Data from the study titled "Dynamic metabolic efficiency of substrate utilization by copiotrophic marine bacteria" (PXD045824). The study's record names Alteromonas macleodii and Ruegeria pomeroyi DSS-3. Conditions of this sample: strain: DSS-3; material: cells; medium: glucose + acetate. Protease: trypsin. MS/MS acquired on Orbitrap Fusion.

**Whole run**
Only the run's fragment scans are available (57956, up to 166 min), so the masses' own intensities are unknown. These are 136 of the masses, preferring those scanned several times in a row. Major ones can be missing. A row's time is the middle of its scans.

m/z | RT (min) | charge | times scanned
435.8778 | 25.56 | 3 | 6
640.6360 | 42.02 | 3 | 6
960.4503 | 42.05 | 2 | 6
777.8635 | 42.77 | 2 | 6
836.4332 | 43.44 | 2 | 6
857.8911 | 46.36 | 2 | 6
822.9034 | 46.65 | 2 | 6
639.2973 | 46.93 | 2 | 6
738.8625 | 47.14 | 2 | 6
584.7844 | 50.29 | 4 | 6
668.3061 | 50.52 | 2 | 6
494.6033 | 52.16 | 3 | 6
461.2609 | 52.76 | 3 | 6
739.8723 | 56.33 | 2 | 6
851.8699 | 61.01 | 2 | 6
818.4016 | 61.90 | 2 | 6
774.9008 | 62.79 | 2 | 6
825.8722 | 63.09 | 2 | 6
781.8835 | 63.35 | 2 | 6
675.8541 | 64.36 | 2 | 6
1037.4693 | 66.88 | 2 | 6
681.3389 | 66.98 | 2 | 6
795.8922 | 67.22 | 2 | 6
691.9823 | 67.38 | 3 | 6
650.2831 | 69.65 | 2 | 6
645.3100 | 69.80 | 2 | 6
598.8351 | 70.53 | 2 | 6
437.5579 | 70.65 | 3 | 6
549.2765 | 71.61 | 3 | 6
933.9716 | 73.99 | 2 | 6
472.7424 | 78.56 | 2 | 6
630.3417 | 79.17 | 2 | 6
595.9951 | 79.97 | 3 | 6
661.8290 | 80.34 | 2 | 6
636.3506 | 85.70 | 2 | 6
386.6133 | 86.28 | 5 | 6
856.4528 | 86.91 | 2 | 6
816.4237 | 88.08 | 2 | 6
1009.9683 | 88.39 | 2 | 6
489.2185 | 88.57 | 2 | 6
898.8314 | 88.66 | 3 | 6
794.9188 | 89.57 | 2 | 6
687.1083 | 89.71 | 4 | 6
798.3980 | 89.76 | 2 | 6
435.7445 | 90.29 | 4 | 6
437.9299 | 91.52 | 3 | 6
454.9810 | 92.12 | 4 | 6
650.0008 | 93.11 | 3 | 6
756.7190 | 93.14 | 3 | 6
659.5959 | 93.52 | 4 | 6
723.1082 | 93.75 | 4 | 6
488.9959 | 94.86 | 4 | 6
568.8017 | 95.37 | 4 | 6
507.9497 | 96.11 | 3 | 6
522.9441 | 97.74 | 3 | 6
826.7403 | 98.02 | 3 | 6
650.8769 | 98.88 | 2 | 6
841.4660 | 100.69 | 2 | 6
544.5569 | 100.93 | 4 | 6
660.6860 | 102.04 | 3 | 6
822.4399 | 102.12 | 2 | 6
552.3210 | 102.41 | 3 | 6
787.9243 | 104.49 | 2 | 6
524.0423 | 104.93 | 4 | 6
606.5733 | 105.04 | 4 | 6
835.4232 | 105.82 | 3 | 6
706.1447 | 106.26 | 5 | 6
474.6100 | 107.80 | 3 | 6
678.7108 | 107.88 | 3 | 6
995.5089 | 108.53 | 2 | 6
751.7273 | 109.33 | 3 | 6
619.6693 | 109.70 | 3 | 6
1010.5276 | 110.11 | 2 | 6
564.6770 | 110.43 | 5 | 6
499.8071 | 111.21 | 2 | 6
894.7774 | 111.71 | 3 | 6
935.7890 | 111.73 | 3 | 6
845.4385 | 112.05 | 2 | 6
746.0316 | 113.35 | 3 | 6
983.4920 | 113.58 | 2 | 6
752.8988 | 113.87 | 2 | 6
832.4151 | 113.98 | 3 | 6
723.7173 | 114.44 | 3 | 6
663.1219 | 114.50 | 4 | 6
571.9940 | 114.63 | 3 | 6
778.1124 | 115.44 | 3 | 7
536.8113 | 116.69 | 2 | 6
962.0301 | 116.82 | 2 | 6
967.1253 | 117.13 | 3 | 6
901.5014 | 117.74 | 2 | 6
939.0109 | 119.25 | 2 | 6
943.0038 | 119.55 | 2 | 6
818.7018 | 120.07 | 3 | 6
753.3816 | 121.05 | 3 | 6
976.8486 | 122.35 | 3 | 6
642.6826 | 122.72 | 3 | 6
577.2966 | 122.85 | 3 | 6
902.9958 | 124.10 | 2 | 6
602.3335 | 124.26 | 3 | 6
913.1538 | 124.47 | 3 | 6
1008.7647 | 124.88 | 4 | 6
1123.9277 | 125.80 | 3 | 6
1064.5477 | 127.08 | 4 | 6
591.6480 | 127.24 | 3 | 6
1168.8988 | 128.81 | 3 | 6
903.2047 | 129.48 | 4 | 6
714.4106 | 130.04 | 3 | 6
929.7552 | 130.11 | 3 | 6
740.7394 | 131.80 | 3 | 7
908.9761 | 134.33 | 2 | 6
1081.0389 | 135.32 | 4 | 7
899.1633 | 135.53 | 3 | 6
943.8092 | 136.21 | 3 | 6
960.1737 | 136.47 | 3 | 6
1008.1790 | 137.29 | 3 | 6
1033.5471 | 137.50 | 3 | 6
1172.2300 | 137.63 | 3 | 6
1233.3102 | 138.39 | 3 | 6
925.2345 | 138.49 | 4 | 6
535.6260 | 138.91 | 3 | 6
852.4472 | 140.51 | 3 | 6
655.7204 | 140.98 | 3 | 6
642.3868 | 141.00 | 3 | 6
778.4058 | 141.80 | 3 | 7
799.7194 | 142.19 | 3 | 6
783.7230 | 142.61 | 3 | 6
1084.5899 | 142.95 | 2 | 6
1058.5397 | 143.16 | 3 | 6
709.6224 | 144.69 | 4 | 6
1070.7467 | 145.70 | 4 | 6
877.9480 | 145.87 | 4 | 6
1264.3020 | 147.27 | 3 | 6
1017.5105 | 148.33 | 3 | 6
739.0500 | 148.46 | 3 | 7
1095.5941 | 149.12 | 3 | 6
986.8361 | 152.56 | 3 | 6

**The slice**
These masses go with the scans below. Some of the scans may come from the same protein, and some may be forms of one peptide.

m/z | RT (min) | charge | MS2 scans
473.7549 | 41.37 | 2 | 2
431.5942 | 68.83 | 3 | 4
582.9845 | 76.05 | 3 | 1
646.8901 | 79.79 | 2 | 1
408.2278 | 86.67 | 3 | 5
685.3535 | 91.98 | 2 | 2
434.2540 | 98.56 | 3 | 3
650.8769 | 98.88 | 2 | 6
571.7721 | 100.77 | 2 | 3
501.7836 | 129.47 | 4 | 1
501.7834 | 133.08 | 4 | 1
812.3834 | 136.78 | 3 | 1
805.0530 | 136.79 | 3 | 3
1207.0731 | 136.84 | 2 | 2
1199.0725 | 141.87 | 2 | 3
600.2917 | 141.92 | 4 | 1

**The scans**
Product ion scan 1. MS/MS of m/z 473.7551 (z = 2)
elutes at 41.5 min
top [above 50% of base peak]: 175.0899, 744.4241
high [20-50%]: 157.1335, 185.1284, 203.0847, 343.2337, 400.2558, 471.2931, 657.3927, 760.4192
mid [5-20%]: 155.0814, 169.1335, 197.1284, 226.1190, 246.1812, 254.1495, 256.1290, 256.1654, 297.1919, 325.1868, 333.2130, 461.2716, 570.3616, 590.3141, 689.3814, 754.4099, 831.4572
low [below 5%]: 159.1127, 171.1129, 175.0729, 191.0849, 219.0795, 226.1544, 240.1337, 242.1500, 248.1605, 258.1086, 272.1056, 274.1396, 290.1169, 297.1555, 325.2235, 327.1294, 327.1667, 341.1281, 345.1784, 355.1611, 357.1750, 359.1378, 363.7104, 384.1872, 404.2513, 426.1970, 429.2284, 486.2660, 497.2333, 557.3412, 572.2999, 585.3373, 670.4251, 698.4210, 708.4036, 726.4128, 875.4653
Ions assigned:
m/z 155.0814: internal GP
m/z 169.1335: internal PV-CO
m/z 171.1129: internal VA
m/z 175.0729: internal SS
m/z 175.0899: a2
m/z 191.0849: internal MS-CO
m/z 197.1284: internal PV
m/z 203.0847: b2
m/z 219.0795: internal MS
m/z 226.1190: internal AGP
m/z 246.1812: y2
m/z 254.1495: internal GPV
m/z 256.1290: internal SSV-H2O
m/z 272.1056: b3-H2O
m/z 274.1396: internal SSV
m/z 290.1169: b3
m/z 325.1868: internal VAGP
m/z 325.2235: y3-H2O
m/z 343.2337: y3
m/z 345.1784: internal SSVA
m/z 359.1378: b4-H2O
m/z 363.7104: y8-H2O++
m/z 400.2558: y4
m/z 429.2284: y9-H2O++
m/z 471.2931: y5
m/z 570.3616: y6
m/z 657.3927: y7
m/z 726.4128: y8-H2O
m/z 744.4241: y8
m/z 875.4653: y9
ID: AMSSVAGPVK
Estimated probability: 99%
Next best: none
From: ATP synthase subunit alpha (atpA, Q5LNN9)
Probable second peptide in the scan: IAAVEGASVK [z=2] - b2 185.1284, b3 256.1654, y3 333.2130, y4 404.2513, y5 461.2716, y6 590.3141, y7 689.3814, y8 760.4192, y9 831.4572

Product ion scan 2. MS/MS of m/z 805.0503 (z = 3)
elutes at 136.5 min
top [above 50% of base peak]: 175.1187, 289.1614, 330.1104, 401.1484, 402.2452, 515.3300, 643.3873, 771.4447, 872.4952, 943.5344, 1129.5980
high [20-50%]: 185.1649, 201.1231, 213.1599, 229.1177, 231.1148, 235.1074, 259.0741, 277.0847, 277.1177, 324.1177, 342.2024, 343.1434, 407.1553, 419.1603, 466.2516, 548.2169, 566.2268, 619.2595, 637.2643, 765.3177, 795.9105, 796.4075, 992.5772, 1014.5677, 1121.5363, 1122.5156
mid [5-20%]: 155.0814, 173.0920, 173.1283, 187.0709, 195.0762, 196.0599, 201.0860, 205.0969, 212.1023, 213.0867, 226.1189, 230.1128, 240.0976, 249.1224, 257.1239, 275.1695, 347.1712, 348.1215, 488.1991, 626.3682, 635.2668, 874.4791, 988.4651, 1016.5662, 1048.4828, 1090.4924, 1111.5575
Ions assigned:
m/z 155.0814: internal AT-H2O
m/z 173.0920: internal AT
m/z 175.1187: y1
m/z 187.0709: internal DA
m/z 201.1231: internal DL-CO
m/z 205.0969: internal FG
m/z 212.1023: internal TQ-H2O
m/z 213.0867: b2-CH4SO
m/z 229.1177: internal DL
m/z 230.1128: internal TQ
m/z 257.1239: internal QQ
m/z 259.0741: b2-H2O
m/z 277.0847: b2
m/z 289.1614: y2
m/z 330.1104: b3-H2O
m/z 347.1712: internal FAQ
m/z 348.1215: b3
m/z 401.1484: b4-H2O
m/z 402.2452: y3
m/z 407.1553: internal FGSD
m/z 419.1603: b4
m/z 515.3300: y4
m/z 548.2169: b5-H2O
m/z 566.2268: b5
m/z 619.2595: b6-H2O
m/z 637.2643: b6
m/z 643.3873: y5
m/z 765.3177: b7
m/z 771.4447: y6
m/z 872.4952: y7
m/z 943.5344: y8
m/z 1014.5677: y9
m/z 1129.5980: y10
ID: EM[+15.9949]AAFAQFGSDLDAATQQLLNR
Estimated probability: 99%
Next best: none
From: ATP synthase subunit alpha (atpA, Q5LNN9)

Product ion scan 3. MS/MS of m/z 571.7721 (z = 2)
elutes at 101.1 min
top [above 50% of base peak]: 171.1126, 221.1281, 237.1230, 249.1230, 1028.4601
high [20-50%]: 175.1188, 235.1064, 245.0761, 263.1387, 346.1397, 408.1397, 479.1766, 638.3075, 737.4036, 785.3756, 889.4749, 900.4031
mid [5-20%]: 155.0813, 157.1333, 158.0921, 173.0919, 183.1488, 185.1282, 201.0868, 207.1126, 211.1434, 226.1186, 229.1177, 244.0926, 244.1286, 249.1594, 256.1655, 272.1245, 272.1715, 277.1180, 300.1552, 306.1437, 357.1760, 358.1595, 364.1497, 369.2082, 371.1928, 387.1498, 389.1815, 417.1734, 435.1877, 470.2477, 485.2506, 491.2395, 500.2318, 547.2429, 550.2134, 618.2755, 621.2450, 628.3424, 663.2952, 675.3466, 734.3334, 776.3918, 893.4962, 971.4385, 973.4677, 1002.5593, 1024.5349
Ions assigned:
m/z 237.1230: y2
m/z 256.1655: b3
m/z 371.1928: b4
m/z 500.2318: b5
m/z 663.2952: b6
m/z 734.3334: b7
ID: AALDEYAATFA
Estimated probability: 45%
Next best: AAIDEYAATFA (45%)
The sequence fits with Ile and with Leu.
From: ATP synthase subunit alpha (atpA, Q5LNN9)

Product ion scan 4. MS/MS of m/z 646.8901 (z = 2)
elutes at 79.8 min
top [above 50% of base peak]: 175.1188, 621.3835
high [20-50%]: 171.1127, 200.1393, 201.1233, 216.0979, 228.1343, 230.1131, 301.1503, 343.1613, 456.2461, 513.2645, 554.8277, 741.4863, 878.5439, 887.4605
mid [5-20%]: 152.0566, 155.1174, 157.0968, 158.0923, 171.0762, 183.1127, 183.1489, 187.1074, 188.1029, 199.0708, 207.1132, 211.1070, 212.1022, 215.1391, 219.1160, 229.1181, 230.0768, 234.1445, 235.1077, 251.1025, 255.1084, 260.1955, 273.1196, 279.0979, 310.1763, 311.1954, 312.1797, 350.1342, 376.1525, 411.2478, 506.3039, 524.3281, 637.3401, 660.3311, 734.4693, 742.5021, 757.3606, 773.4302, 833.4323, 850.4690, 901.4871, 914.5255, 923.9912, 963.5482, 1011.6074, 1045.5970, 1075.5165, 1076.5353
Ions assigned:
m/z 157.0968: b2
m/z 158.0923: y1-NH3
m/z 175.1188: y1
m/z 200.1393: a3
m/z 228.1343: b3
m/z 312.1797: b7-H2O++
m/z 343.1613: b4
m/z 524.3281: y10-H2O++
ID: GVADVKAPGIIPR
Estimated probability: 45%
Next best: TQAIHGPLTLLK at M+1 (10%)
Different peptides fit this precursor.
From: ATP synthase subunit alpha (atpA, Q5LNN9), if the peptide is right
Probable second peptide in the scan: LNDIM[+15.9949]VENGGM[+15.9949]IPLVHR [z=3] - y3 411.2478, b4 456.2461, y5 621.3835, y6 734.4693

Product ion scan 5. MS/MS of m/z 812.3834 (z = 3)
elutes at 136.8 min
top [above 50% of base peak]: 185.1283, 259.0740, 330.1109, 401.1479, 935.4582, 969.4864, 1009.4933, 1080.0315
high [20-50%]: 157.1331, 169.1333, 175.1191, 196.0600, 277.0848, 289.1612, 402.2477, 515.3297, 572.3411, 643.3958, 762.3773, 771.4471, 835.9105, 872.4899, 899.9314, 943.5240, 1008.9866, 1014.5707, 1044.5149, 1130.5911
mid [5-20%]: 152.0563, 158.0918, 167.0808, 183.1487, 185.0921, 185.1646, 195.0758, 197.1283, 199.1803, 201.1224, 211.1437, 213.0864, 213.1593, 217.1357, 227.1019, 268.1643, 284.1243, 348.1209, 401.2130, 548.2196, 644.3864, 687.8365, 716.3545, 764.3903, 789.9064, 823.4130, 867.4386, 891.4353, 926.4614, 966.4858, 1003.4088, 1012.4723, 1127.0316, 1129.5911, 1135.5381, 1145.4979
Relative to scan 2, the neutral mass is about 22.00 Da heavier. Shared peaks include scan 2's y3, y4, y5, y6, y7, y8, y9 and y10.
Ions assigned:
m/z 158.0918: y1-NH3
m/z 175.1191: y1
m/z 213.0864: b2-CH4SO
m/z 259.0740: b2-H2O
m/z 277.0848: b2
m/z 284.1243: b3-CH4SO
m/z 289.1612: y2
m/z 330.1109: b3-H2O
m/z 348.1209: b3
m/z 401.1479: b4-H2O
m/z 402.2477: y3
m/z 515.3297: y4
m/z 548.2196: b5-H2O
m/z 643.3958: y5
m/z 762.3773: y14++
m/z 771.4471: y6
m/z 835.9105: y15++
m/z 872.4899: y7
m/z 891.4353: y16-NH3++
m/z 899.9314: y16++
m/z 926.4614: y17-H2O++
m/z 935.4582: y17++
m/z 943.5240: y8
m/z 1008.9866: y18++
m/z 1009.4933: y18++ isotope
m/z 1014.5707: y9
m/z 1044.5149: y19++
m/z 1080.0315: y20++
m/z 1129.5911: y10
ID: EM[+15.9949]AAFAQFGSDLDAATQQLLNR and a sodium ion in place of a proton (+21.982 Da), position not fixed by the fragments
Estimated probability: 90%
Next best: none
From: ATP synthase subunit alpha (atpA, Q5LNN9)

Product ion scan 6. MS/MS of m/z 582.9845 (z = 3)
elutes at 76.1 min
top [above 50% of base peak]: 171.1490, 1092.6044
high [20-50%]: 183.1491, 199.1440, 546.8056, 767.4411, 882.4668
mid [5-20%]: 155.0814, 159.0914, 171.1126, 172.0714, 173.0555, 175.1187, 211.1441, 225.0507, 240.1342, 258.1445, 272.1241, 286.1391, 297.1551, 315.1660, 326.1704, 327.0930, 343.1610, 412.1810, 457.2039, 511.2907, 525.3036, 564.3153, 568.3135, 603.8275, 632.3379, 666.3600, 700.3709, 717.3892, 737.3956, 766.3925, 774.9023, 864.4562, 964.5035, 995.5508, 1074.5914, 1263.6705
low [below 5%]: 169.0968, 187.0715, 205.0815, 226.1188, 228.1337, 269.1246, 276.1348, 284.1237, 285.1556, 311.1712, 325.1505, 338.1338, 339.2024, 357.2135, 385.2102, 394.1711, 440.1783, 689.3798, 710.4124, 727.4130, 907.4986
Ions assigned:
m/z 155.0814: internal GP
m/z 171.1126: internal GL
m/z 171.1490: a2
m/z 172.0714: internal GN
m/z 173.0555: internal DG
m/z 183.1491: internal PI-CO
m/z 199.1440: b2
m/z 211.1441: internal PI
m/z 228.1337: internal GLG
m/z 269.1246: internal GNP
m/z 272.1241: internal VDG
m/z 285.1556: internal LGN
m/z 286.1391: internal DGL
m/z 297.1551: y3-H2O
m/z 315.1660: y3
m/z 326.1704: internal PID
m/z 343.1610: internal DGLG
m/z 385.2102: internal VDGL
m/z 511.2907: internal PIDGK
m/z 525.3036: y5
m/z 546.8056: y11++
m/z 603.8275: y12++
m/z 632.3379: y13++
m/z 710.4124: y7
m/z 717.3892: y15++
m/z 766.3925: y16-NH3++
m/z 767.4411: y8
m/z 774.9023: y16++
m/z 864.4562: y9-H2O
m/z 882.4668: y9
m/z 995.5508: y10
m/z 1074.5914: y11-H2O
m/z 1092.6044: y11
m/z 1263.6705: y13
ID: VVDGLGNPIDGKGPIN[-17.0265]AK
Estimated probability: 75%
Next best: none
From: ATP synthase subunit alpha (atpA, Q5LNN9), if the peptide is right

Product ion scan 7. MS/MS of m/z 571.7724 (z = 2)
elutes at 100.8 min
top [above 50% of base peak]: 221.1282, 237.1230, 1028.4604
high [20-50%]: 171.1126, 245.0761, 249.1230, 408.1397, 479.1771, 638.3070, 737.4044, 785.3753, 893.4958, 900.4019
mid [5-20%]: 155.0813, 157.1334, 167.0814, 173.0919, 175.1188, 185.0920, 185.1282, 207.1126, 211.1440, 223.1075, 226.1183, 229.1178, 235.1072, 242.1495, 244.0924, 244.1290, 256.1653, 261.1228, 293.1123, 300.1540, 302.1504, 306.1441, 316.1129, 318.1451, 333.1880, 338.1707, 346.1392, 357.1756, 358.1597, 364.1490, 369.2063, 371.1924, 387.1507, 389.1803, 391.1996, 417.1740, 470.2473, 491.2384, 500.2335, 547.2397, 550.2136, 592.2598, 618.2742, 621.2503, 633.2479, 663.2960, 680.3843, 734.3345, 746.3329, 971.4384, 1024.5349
Ions assigned:
m/z 237.1230: y2
m/z 256.1653: b3
m/z 338.1707: y3
m/z 371.1924: b4
m/z 391.1996: y4-H2O
m/z 500.2335: b5
m/z 663.2960: b6
m/z 734.3345: b7
ID: AALDEYAATFA
Estimated probability: 50%
Next best: AAIDEYAATFA (50%)
The sequence fits with Ile and with Leu.
From: ATP synthase subunit alpha (atpA, Q5LNN9)

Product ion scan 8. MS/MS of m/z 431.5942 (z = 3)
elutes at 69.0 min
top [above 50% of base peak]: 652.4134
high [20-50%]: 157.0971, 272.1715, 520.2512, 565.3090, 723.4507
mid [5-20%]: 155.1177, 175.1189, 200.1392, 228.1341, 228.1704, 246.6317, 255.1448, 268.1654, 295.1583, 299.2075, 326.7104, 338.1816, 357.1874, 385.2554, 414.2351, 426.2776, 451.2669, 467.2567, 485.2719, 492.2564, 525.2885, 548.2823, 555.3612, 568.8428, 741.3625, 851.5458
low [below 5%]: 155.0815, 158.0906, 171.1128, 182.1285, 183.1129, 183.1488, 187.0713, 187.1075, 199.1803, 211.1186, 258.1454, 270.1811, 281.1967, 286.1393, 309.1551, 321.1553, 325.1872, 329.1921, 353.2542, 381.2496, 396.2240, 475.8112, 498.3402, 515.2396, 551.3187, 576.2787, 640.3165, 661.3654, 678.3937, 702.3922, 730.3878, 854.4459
Ions assigned:
m/z 155.0815: internal PG
m/z 157.0971: b2
m/z 158.0906: y1-NH3
m/z 171.1128: internal VA
m/z 175.1189: y1
m/z 187.0713: internal AD
m/z 200.1392: a3
m/z 228.1341: b3
m/z 228.1704: internal VK
m/z 255.1448: y2-NH3
m/z 268.1654: internal PGI
m/z 272.1715: y2
m/z 286.1393: internal VAD
m/z 299.2075: internal VKA
m/z 326.7104: y6++
m/z 381.2496: internal PGII
m/z 385.2554: y3
m/z 414.2351: internal ADVK
m/z 426.2776: y8++
m/z 475.8112: y9++
m/z 498.3402: y4
m/z 551.3187: b12-NH3++
m/z 555.3612: y5
m/z 568.8428: y11++
m/z 652.4134: y6
m/z 723.4507: y7
m/z 851.5458: y8
ID: GVADVKAPGIIPR
Estimated probability: 99%
Next best: none
From: ATP synthase subunit alpha (atpA, Q5LNN9)
Probable second peptide in the scan: AREYPLNLYR [z=3] - y2 338.1816, b3 357.1874, y3 451.2669, b4 520.2512, y4 565.3090, y5 678.3937, b6 730.3878

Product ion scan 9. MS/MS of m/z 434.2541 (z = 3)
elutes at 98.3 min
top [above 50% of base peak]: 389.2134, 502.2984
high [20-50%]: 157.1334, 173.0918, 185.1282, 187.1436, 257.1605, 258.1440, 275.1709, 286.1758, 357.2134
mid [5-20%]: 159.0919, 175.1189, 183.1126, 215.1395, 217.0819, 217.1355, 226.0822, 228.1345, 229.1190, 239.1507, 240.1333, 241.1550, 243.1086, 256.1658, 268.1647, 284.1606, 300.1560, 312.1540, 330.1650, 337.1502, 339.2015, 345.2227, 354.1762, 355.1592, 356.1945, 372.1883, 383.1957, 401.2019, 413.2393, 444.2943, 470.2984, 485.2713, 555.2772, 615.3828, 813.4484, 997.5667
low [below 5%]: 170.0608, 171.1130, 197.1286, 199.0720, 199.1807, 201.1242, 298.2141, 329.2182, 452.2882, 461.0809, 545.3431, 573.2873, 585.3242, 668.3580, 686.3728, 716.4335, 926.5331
Ions assigned:
m/z 157.1334: internal AI-CO
m/z 173.0918: b2
m/z 185.1282: internal AI
m/z 187.1436: internal TI-CO
m/z 197.1286: internal TI-H2O
m/z 199.0720: internal DT-H2O
m/z 201.1242: internal LD-CO
m/z 215.1395: internal TI
m/z 217.0819: internal DT
m/z 228.1345: internal LN
m/z 229.1190: internal LD
m/z 243.1086: internal NQ
m/z 256.1658: internal AIA
m/z 257.1605: y2-H2O
m/z 258.1440: y2-NH3
m/z 268.1647: b3-H2O
m/z 275.1709: y2
m/z 286.1758: b3
m/z 298.2141: internal IAL
m/z 300.1560: internal ALD
m/z 312.1540: internal LDT-H2O
m/z 329.2182: a4
m/z 330.1650: internal LDT
m/z 339.2015: b4-H2O
m/z 356.1945: internal LNQ
m/z 357.2134: b4
m/z 372.1883: y3-NH3
m/z 389.2134: y3
m/z 401.2019: internal ALDT
m/z 413.2393: internal IALD
m/z 452.2882: b5-H2O
m/z 470.2984: b5
m/z 485.2713: y4-NH3
m/z 502.2984: y4
m/z 585.3242: b6
m/z 615.3828: y5
m/z 668.3580: b7-H2O
m/z 686.3728: b7
m/z 716.4335: y6
m/z 813.4484: y7-H2O
m/z 926.5331: y8-H2O
m/z 997.5667: y9-H2O
ID: TAIALDTILNQK
Estimated probability: 99%
Next best: none
From: ATP synthase subunit alpha (atpA, Q5LNN9)

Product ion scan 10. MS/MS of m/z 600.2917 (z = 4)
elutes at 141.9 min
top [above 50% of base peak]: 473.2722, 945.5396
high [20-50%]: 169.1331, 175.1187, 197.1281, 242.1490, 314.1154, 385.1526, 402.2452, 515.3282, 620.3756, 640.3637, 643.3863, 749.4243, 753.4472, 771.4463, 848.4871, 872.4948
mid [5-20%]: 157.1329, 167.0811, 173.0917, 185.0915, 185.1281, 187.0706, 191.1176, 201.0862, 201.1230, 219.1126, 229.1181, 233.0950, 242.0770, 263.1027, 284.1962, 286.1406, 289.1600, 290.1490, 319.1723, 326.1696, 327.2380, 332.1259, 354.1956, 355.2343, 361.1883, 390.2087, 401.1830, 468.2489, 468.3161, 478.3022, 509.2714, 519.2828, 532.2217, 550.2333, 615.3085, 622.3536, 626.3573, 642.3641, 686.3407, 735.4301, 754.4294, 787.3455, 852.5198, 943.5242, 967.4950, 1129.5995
Ions assigned:
m/z 175.1187: y1
m/z 233.0950: a2
m/z 289.1600: y2
m/z 290.1490: internal AAF
m/z 314.1154: b3-H2O
m/z 332.1259: b3
m/z 355.2343: internal QLL
m/z 361.1883: internal AAFA
m/z 385.1526: b4-H2O
m/z 402.2452: y3
m/z 515.3282: y4
m/z 532.2217: b5-H2O
m/z 550.2333: b5
m/z 626.3573: y5-NH3
m/z 643.3863: y5
m/z 771.4463: y6
m/z 872.4948: y7
m/z 943.5242: y8
m/z 1129.5995: y10
ID: EMAAFAQFGSDLDAATQQLLNR at M+1
Estimated probability: 95%
Next best: none
From: ATP synthase subunit alpha (atpA, Q5LNN9)

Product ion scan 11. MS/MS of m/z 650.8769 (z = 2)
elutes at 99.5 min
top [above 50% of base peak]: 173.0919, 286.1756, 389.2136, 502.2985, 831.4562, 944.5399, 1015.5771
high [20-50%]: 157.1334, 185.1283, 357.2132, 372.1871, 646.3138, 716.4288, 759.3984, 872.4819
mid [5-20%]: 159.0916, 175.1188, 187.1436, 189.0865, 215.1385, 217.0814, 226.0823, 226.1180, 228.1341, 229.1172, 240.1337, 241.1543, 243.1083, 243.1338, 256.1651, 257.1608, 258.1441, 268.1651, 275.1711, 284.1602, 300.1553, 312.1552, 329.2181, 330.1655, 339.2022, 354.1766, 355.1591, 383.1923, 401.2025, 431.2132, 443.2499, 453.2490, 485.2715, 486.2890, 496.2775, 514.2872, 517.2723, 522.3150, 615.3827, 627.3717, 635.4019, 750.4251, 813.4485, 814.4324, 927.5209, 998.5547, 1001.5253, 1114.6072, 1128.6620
Same neutral mass as scan 9, in a different charge state. The peaks in common include that scan's b2, b3, b4, y2, y3, y4, y5 and y6.
Ions assigned:
m/z 157.1334: internal AI-CO
m/z 173.0919: b2
m/z 185.1283: internal AI
m/z 187.1436: internal TI-CO
m/z 189.0865: internal DT-CO
m/z 215.1385: internal TI
m/z 217.0814: internal DT
m/z 228.1341: internal LN
m/z 229.1172: internal LD
m/z 243.1083: internal NQ
m/z 256.1651: internal AIA
m/z 257.1608: y2-H2O
m/z 258.1441: y2-NH3
m/z 268.1651: b3-H2O
m/z 275.1711: y2
m/z 286.1756: b3
m/z 300.1553: internal ALD
m/z 312.1552: internal LDT-H2O
m/z 329.2181: a4
m/z 330.1655: internal LDT
m/z 339.2022: b4-H2O
m/z 357.2132: b4
m/z 372.1871: y3-NH3
m/z 389.2136: y3
m/z 401.2025: internal ALDT
m/z 443.2499: internal LDTI
m/z 485.2715: y4-NH3
m/z 502.2985: y4
m/z 615.3827: y5
m/z 716.4288: y6
m/z 813.4485: y7-H2O
m/z 814.4324: y7-NH3
m/z 831.4562: y7
m/z 927.5209: y8-NH3
m/z 944.5399: y8
m/z 998.5547: y9-NH3
m/z 1015.5771: y9
m/z 1128.6620: y10
ID: TAIALDTILNQK
Estimated probability: 99%
Next best: none
From: ATP synthase subunit alpha (atpA, Q5LNN9)

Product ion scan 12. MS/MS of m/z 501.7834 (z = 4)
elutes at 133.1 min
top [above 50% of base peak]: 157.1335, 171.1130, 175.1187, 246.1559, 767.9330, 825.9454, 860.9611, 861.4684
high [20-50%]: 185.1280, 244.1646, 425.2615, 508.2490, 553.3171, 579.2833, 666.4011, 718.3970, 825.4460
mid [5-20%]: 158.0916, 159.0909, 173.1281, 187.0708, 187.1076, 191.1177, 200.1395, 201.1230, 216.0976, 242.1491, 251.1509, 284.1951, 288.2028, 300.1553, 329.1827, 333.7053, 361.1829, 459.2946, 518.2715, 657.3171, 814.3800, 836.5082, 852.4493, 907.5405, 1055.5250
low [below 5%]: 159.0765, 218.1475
Ions assigned:
m/z 157.1335: internal AL-CO
m/z 158.0916: y1-NH3
m/z 159.0765: internal AD-CO
m/z 159.0909: immonium W
m/z 171.1130: b2
m/z 175.1187: y1
m/z 185.1280: internal AL
m/z 187.0708: internal AD
m/z 242.1491: internal LQ
m/z 251.1509: internal HL
m/z 284.1951: b3
m/z 288.2028: y2
m/z 300.1553: internal LAD
m/z 333.7053: y5++
m/z 425.2615: y3
m/z 553.3171: y4
m/z 666.4011: y5
m/z 718.3970: y12++
m/z 767.9330: y13++
m/z 825.4460: y14++
m/z 825.9454: y14++ isotope
m/z 836.5082: y7
m/z 852.4493: y15-NH3++
m/z 860.9611: y15++
m/z 861.4684: y15++ isotope
m/z 907.5405: y8
ID: VALADVGRWEAGLLQHLR
Estimated probability: 99%
Next best: none
From: ATP synthase subunit alpha (atpA, Q5LNN9)

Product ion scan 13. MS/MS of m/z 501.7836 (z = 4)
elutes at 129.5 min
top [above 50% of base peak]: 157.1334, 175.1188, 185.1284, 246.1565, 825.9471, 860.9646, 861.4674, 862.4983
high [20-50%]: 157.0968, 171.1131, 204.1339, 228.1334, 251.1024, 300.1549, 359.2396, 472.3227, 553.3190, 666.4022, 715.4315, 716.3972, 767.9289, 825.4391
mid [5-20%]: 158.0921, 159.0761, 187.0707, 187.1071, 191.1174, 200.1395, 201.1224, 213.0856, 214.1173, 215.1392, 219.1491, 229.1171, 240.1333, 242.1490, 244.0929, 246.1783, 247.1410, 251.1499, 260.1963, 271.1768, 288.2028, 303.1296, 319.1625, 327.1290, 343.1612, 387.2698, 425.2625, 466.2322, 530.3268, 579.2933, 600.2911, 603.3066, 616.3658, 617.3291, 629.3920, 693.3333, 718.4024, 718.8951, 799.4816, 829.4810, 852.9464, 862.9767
Same precursor as scan 12, but 4 min earlier. The peaks in common include that scan's y2, y3, y4, y5, y12++, y13++, y14++ and y15++.
Ions assigned:
m/z 158.0921: y1-NH3
m/z 171.1131: b2
m/z 175.1188: y1
m/z 242.1490: internal AGL
m/z 271.1768: y2-NH3
m/z 288.2028: y2
m/z 300.1549: internal LAD
m/z 343.1612: internal ADVG
m/z 425.2625: y3
m/z 553.3190: y4
m/z 666.4022: y5
m/z 718.4024: y12++
m/z 767.9289: y13++
m/z 825.4391: y14++
m/z 860.9646: y15++
m/z 861.4674: y15++ isotope
ID: VALADVGRWEAGLLQHLR
Estimated probability: 99%
Next best: none
From: ATP synthase subunit alpha (atpA, Q5LNN9)
Probable second peptide in the scan: DYGNLLLEDLAIR [z=3] - y3 359.2396, y4 472.3227, y6 716.3972, y7 829.4810

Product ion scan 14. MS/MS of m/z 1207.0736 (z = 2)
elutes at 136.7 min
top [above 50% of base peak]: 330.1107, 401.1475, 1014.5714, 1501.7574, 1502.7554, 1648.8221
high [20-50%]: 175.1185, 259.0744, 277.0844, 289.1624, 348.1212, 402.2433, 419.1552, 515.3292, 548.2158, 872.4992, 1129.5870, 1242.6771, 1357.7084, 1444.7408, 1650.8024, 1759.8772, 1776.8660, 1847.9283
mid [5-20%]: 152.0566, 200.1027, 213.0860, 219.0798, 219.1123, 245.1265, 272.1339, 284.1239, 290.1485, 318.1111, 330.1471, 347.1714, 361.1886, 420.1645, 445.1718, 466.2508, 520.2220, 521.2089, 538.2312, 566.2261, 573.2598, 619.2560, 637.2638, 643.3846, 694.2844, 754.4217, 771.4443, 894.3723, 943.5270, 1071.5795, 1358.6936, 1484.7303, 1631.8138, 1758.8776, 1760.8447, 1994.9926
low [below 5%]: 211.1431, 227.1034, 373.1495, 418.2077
The same neutral mass as scan 2, at another charge and at about the same time. Shared peaks include that scan's y3, y4, y5, y6, y7, y8, y9 and y10.
Ions assigned:
m/z 175.1185: y1
m/z 200.1027: internal AQ
m/z 213.0860: b2-CH4SO
m/z 219.0798: internal M[+15.9949]A
m/z 219.1123: internal AF
m/z 259.0744: b2-H2O
m/z 272.1339: y2-NH3
m/z 277.0844: b2
m/z 284.1239: b3-CH4SO
m/z 289.1624: y2
m/z 290.1485: internal AAF
m/z 330.1107: b3-H2O
m/z 347.1714: internal FAQ
m/z 348.1212: b3
m/z 361.1886: internal AAFA
m/z 401.1475: b4-H2O
m/z 402.2433: y3
m/z 418.2077: internal AFAQ
m/z 419.1552: b4
m/z 515.3292: y4
m/z 538.2312: a5
m/z 548.2158: b5-H2O
m/z 566.2261: b5
m/z 619.2560: b6-H2O
m/z 637.2638: b6
m/z 643.3846: y5
m/z 754.4217: y6-NH3
m/z 771.4443: y6
m/z 872.4992: y7
m/z 894.3723: b8-H2O
m/z 943.5270: y8
m/z 1014.5714: y9
m/z 1129.5870: y10
m/z 1242.6771: y11
m/z 1357.7084: y12
m/z 1444.7408: y13
m/z 1484.7303: y14-NH3
m/z 1501.7574: y14
m/z 1502.7554: y14 isotope
m/z 1631.8138: y15-NH3
m/z 1648.8221: y15
m/z 1758.8776: y16-H2O
m/z 1759.8772: y16-NH3
m/z 1776.8660: y16
m/z 1847.9283: y17
m/z 1994.9926: y18
ID: EM[+15.9949]AAFAQFGSDLDAATQQLLNR
Estimated probability: 99%
Next best: none
From: ATP synthase subunit alpha (atpA, Q5LNN9)

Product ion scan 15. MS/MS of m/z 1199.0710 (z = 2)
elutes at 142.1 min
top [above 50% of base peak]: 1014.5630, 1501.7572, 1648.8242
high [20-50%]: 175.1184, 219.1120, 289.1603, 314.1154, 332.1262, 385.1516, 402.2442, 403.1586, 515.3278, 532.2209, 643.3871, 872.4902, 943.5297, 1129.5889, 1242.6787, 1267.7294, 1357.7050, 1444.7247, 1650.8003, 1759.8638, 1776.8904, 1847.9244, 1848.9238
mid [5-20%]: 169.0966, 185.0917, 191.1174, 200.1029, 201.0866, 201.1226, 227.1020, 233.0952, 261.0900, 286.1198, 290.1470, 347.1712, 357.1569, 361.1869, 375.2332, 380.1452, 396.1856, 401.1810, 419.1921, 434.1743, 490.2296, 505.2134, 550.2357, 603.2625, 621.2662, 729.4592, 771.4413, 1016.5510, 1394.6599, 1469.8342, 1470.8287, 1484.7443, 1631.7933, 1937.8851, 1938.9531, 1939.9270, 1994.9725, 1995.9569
Against scan 2, the neutral mass is about 16.00 Da lighter. Recurring here: scan 2's y3, y4, y5, y6, y7, y8, y9 and y10. Shifted by that mass: that scan's b2 to 261.0900, b3 to 332.1262, b4 to 403.1586, b5 to 550.2357, b6 to 621.2662.
Ions assigned:
m/z 175.1184: y1
m/z 191.1174: internal AF-CO
m/z 200.1029: internal AQ
m/z 219.1120: internal AF
m/z 233.0952: a2
m/z 261.0900: b2
m/z 289.1603: y2
m/z 290.1470: internal AAF
m/z 314.1154: b3-H2O
m/z 332.1262: b3
m/z 347.1712: internal FAQ
m/z 361.1869: internal AAFA
m/z 385.1516: b4-H2O
m/z 402.2442: y3
m/z 403.1586: b4
m/z 515.3278: y4
m/z 532.2209: b5-H2O
m/z 550.2357: b5
m/z 603.2625: b6-H2O
m/z 621.2662: b6
m/z 643.3871: y5
m/z 771.4413: y6
m/z 872.4902: y7
m/z 943.5297: y8
m/z 1014.5630: y9
m/z 1129.5889: y10
m/z 1242.6787: y11
m/z 1357.7050: y12
m/z 1444.7247: y13
m/z 1484.7443: y14-NH3
m/z 1501.7572: y14
m/z 1631.7933: y15-NH3
m/z 1648.8242: y15
m/z 1759.8638: y16-NH3
m/z 1776.8904: y16
m/z 1847.9244: y17
m/z 1848.9238: y17 isotope
m/z 1994.9725: y18
ID: EMAAFAQFGSDLDAATQQLLNR
Estimated probability: 90%
Next best: none
From: ATP synthase subunit alpha (atpA, Q5LNN9)

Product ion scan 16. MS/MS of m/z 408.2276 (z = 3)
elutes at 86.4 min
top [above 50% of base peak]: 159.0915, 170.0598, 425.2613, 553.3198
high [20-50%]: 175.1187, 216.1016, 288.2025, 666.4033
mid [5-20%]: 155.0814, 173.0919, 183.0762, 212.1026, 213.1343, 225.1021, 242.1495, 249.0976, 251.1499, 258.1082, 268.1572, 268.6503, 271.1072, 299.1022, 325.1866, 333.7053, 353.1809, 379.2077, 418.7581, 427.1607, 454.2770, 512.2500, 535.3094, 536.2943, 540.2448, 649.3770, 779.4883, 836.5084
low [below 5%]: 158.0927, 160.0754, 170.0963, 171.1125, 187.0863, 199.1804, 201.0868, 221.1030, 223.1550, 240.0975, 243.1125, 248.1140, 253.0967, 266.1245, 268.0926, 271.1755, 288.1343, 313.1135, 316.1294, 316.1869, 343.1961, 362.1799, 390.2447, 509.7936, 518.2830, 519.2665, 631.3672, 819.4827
Relative to scan 12, the neutral mass is about 781.44 Da lighter. Shared peaks include scan 12's y1, y2, y3, y4, y5, y5++ and y7.
Ions assigned:
m/z 158.0927: y1-NH3
m/z 159.0915: immonium W
m/z 171.1125: internal GL
m/z 173.0919: internal EA-CO
m/z 175.1187: y1
m/z 183.0762: internal EA-H2O
m/z 201.0868: internal EA
m/z 213.1343: y3++
m/z 223.1550: internal HL-CO
m/z 240.0975: internal EAG-H2O
m/z 242.1495: internal LQ
m/z 251.1499: internal HL
m/z 258.1082: internal EAG
m/z 266.1245: internal QH
m/z 268.6503: y4-NH3++
m/z 271.1755: y2-NH3
m/z 288.1343: a2
m/z 288.2025: y2
m/z 316.1294: b2
m/z 333.7053: y5++
m/z 379.2077: internal LQH
m/z 390.2447: y6++
m/z 418.7581: y7++
m/z 425.2613: y3
m/z 454.2770: y8++
m/z 509.7936: y9-H2O++
m/z 535.3094: y4-H2O
m/z 536.2943: y4-NH3
m/z 553.3198: y4
m/z 649.3770: y5-NH3
m/z 666.4033: y5
m/z 779.4883: y6
m/z 819.4827: y7-NH3
m/z 836.5084: y7
ID: WEAGLLQHLR
Estimated probability: 99%
Next best: none
From: ATP synthase subunit alpha (atpA, Q5LNN9)

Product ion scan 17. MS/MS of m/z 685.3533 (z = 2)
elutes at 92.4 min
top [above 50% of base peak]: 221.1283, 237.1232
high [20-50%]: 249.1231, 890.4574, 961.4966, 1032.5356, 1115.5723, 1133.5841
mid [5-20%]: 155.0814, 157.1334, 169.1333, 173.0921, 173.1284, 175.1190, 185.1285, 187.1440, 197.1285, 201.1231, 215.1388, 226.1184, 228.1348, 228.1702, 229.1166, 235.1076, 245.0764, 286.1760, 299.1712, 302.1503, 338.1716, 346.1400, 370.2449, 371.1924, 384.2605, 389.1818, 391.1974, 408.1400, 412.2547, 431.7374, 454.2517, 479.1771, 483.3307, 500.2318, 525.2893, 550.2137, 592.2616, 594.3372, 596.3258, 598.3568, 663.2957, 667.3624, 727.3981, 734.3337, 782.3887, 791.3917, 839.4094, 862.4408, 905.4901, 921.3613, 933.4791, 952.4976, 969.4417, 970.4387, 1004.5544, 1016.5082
Ions assigned:
m/z 228.1702: b2
m/z 237.1232: y2
m/z 338.1716: y3
m/z 370.2449: b4
m/z 371.1924: internal AALD
m/z 384.2605: internal KAAL
m/z 391.1974: y4-H2O
m/z 408.1400: internal DEY
m/z 479.1771: internal DEYA
m/z 483.3307: b5
m/z 598.3568: b6
m/z 727.3981: b7
m/z 890.4574: b8
m/z 961.4966: b9
m/z 1032.5356: b10
m/z 1115.5723: b11-H2O
m/z 1133.5841: b11
ID: VKAALDEYAATFA
Estimated probability: 99%
Next best: none
From: ATP synthase subunit alpha (atpA, Q5LNN9)
Probable second peptide in the scan: IAPVMDSEFDLGDAAAAHAR [z=3] - y1 175.1190, b2 185.1285, y4 454.2517, y5 525.2893, y6 596.3258, y7 667.3624, y8 782.3887, y9 839.4094, y10 952.4976

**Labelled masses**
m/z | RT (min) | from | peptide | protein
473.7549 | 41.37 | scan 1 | AMSSVAGPVK | atpA
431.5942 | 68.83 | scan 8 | GVADVKAPGIIPR | atpA
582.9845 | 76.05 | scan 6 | VVDGLGNPIDGKGPIN[-17.0265]AK (uncertain) | atpA, if the peptide is right
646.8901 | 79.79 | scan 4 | GVADVKAPGIIPR (only a guess) | atpA, if the peptide is right
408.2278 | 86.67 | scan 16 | WEAGLLQHLR | atpA
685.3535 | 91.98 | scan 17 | VKAALDEYAATFA | atpA
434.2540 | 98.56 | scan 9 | TAIALDTILNQK | atpA
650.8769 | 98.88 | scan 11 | TAIALDTILNQK | atpA
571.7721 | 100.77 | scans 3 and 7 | AALDEYAATFA (I or L uncertain) | atpA
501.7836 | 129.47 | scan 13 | VALADVGRWEAGLLQHLR | atpA
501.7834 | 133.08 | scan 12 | VALADVGRWEAGLLQHLR | atpA
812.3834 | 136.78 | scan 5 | EM[+15.9949]AAFAQFGSDLDAATQQLLNR, carrying a sodium ion in place of a proton (+21.982 Da) at an undetermined site | atpA
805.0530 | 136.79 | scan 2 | EM[+15.9949]AAFAQFGSDLDAATQQLLNR | atpA
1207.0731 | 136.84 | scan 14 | EM[+15.9949]AAFAQFGSDLDAATQQLLNR | atpA
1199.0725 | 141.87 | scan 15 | EMAAFAQFGSDLDAATQQLLNR | atpA
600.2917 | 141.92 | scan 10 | EMAAFAQFGSDLDAATQQLLNR at M+1 | atpA

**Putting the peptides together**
- Scans 1, 2, 3, 5, 7, 8, 9, 10, 11, 12, 13, 14, 15, 16 and 17: 8 peptides of ATP synthase subunit alpha (atpA, Q5LNN9). These scans cover residues 127-139, 176-187, 384-393, 401-422, 458-475 and 500-512 of its 512 residues. Scans 4 and 6 may belong here too.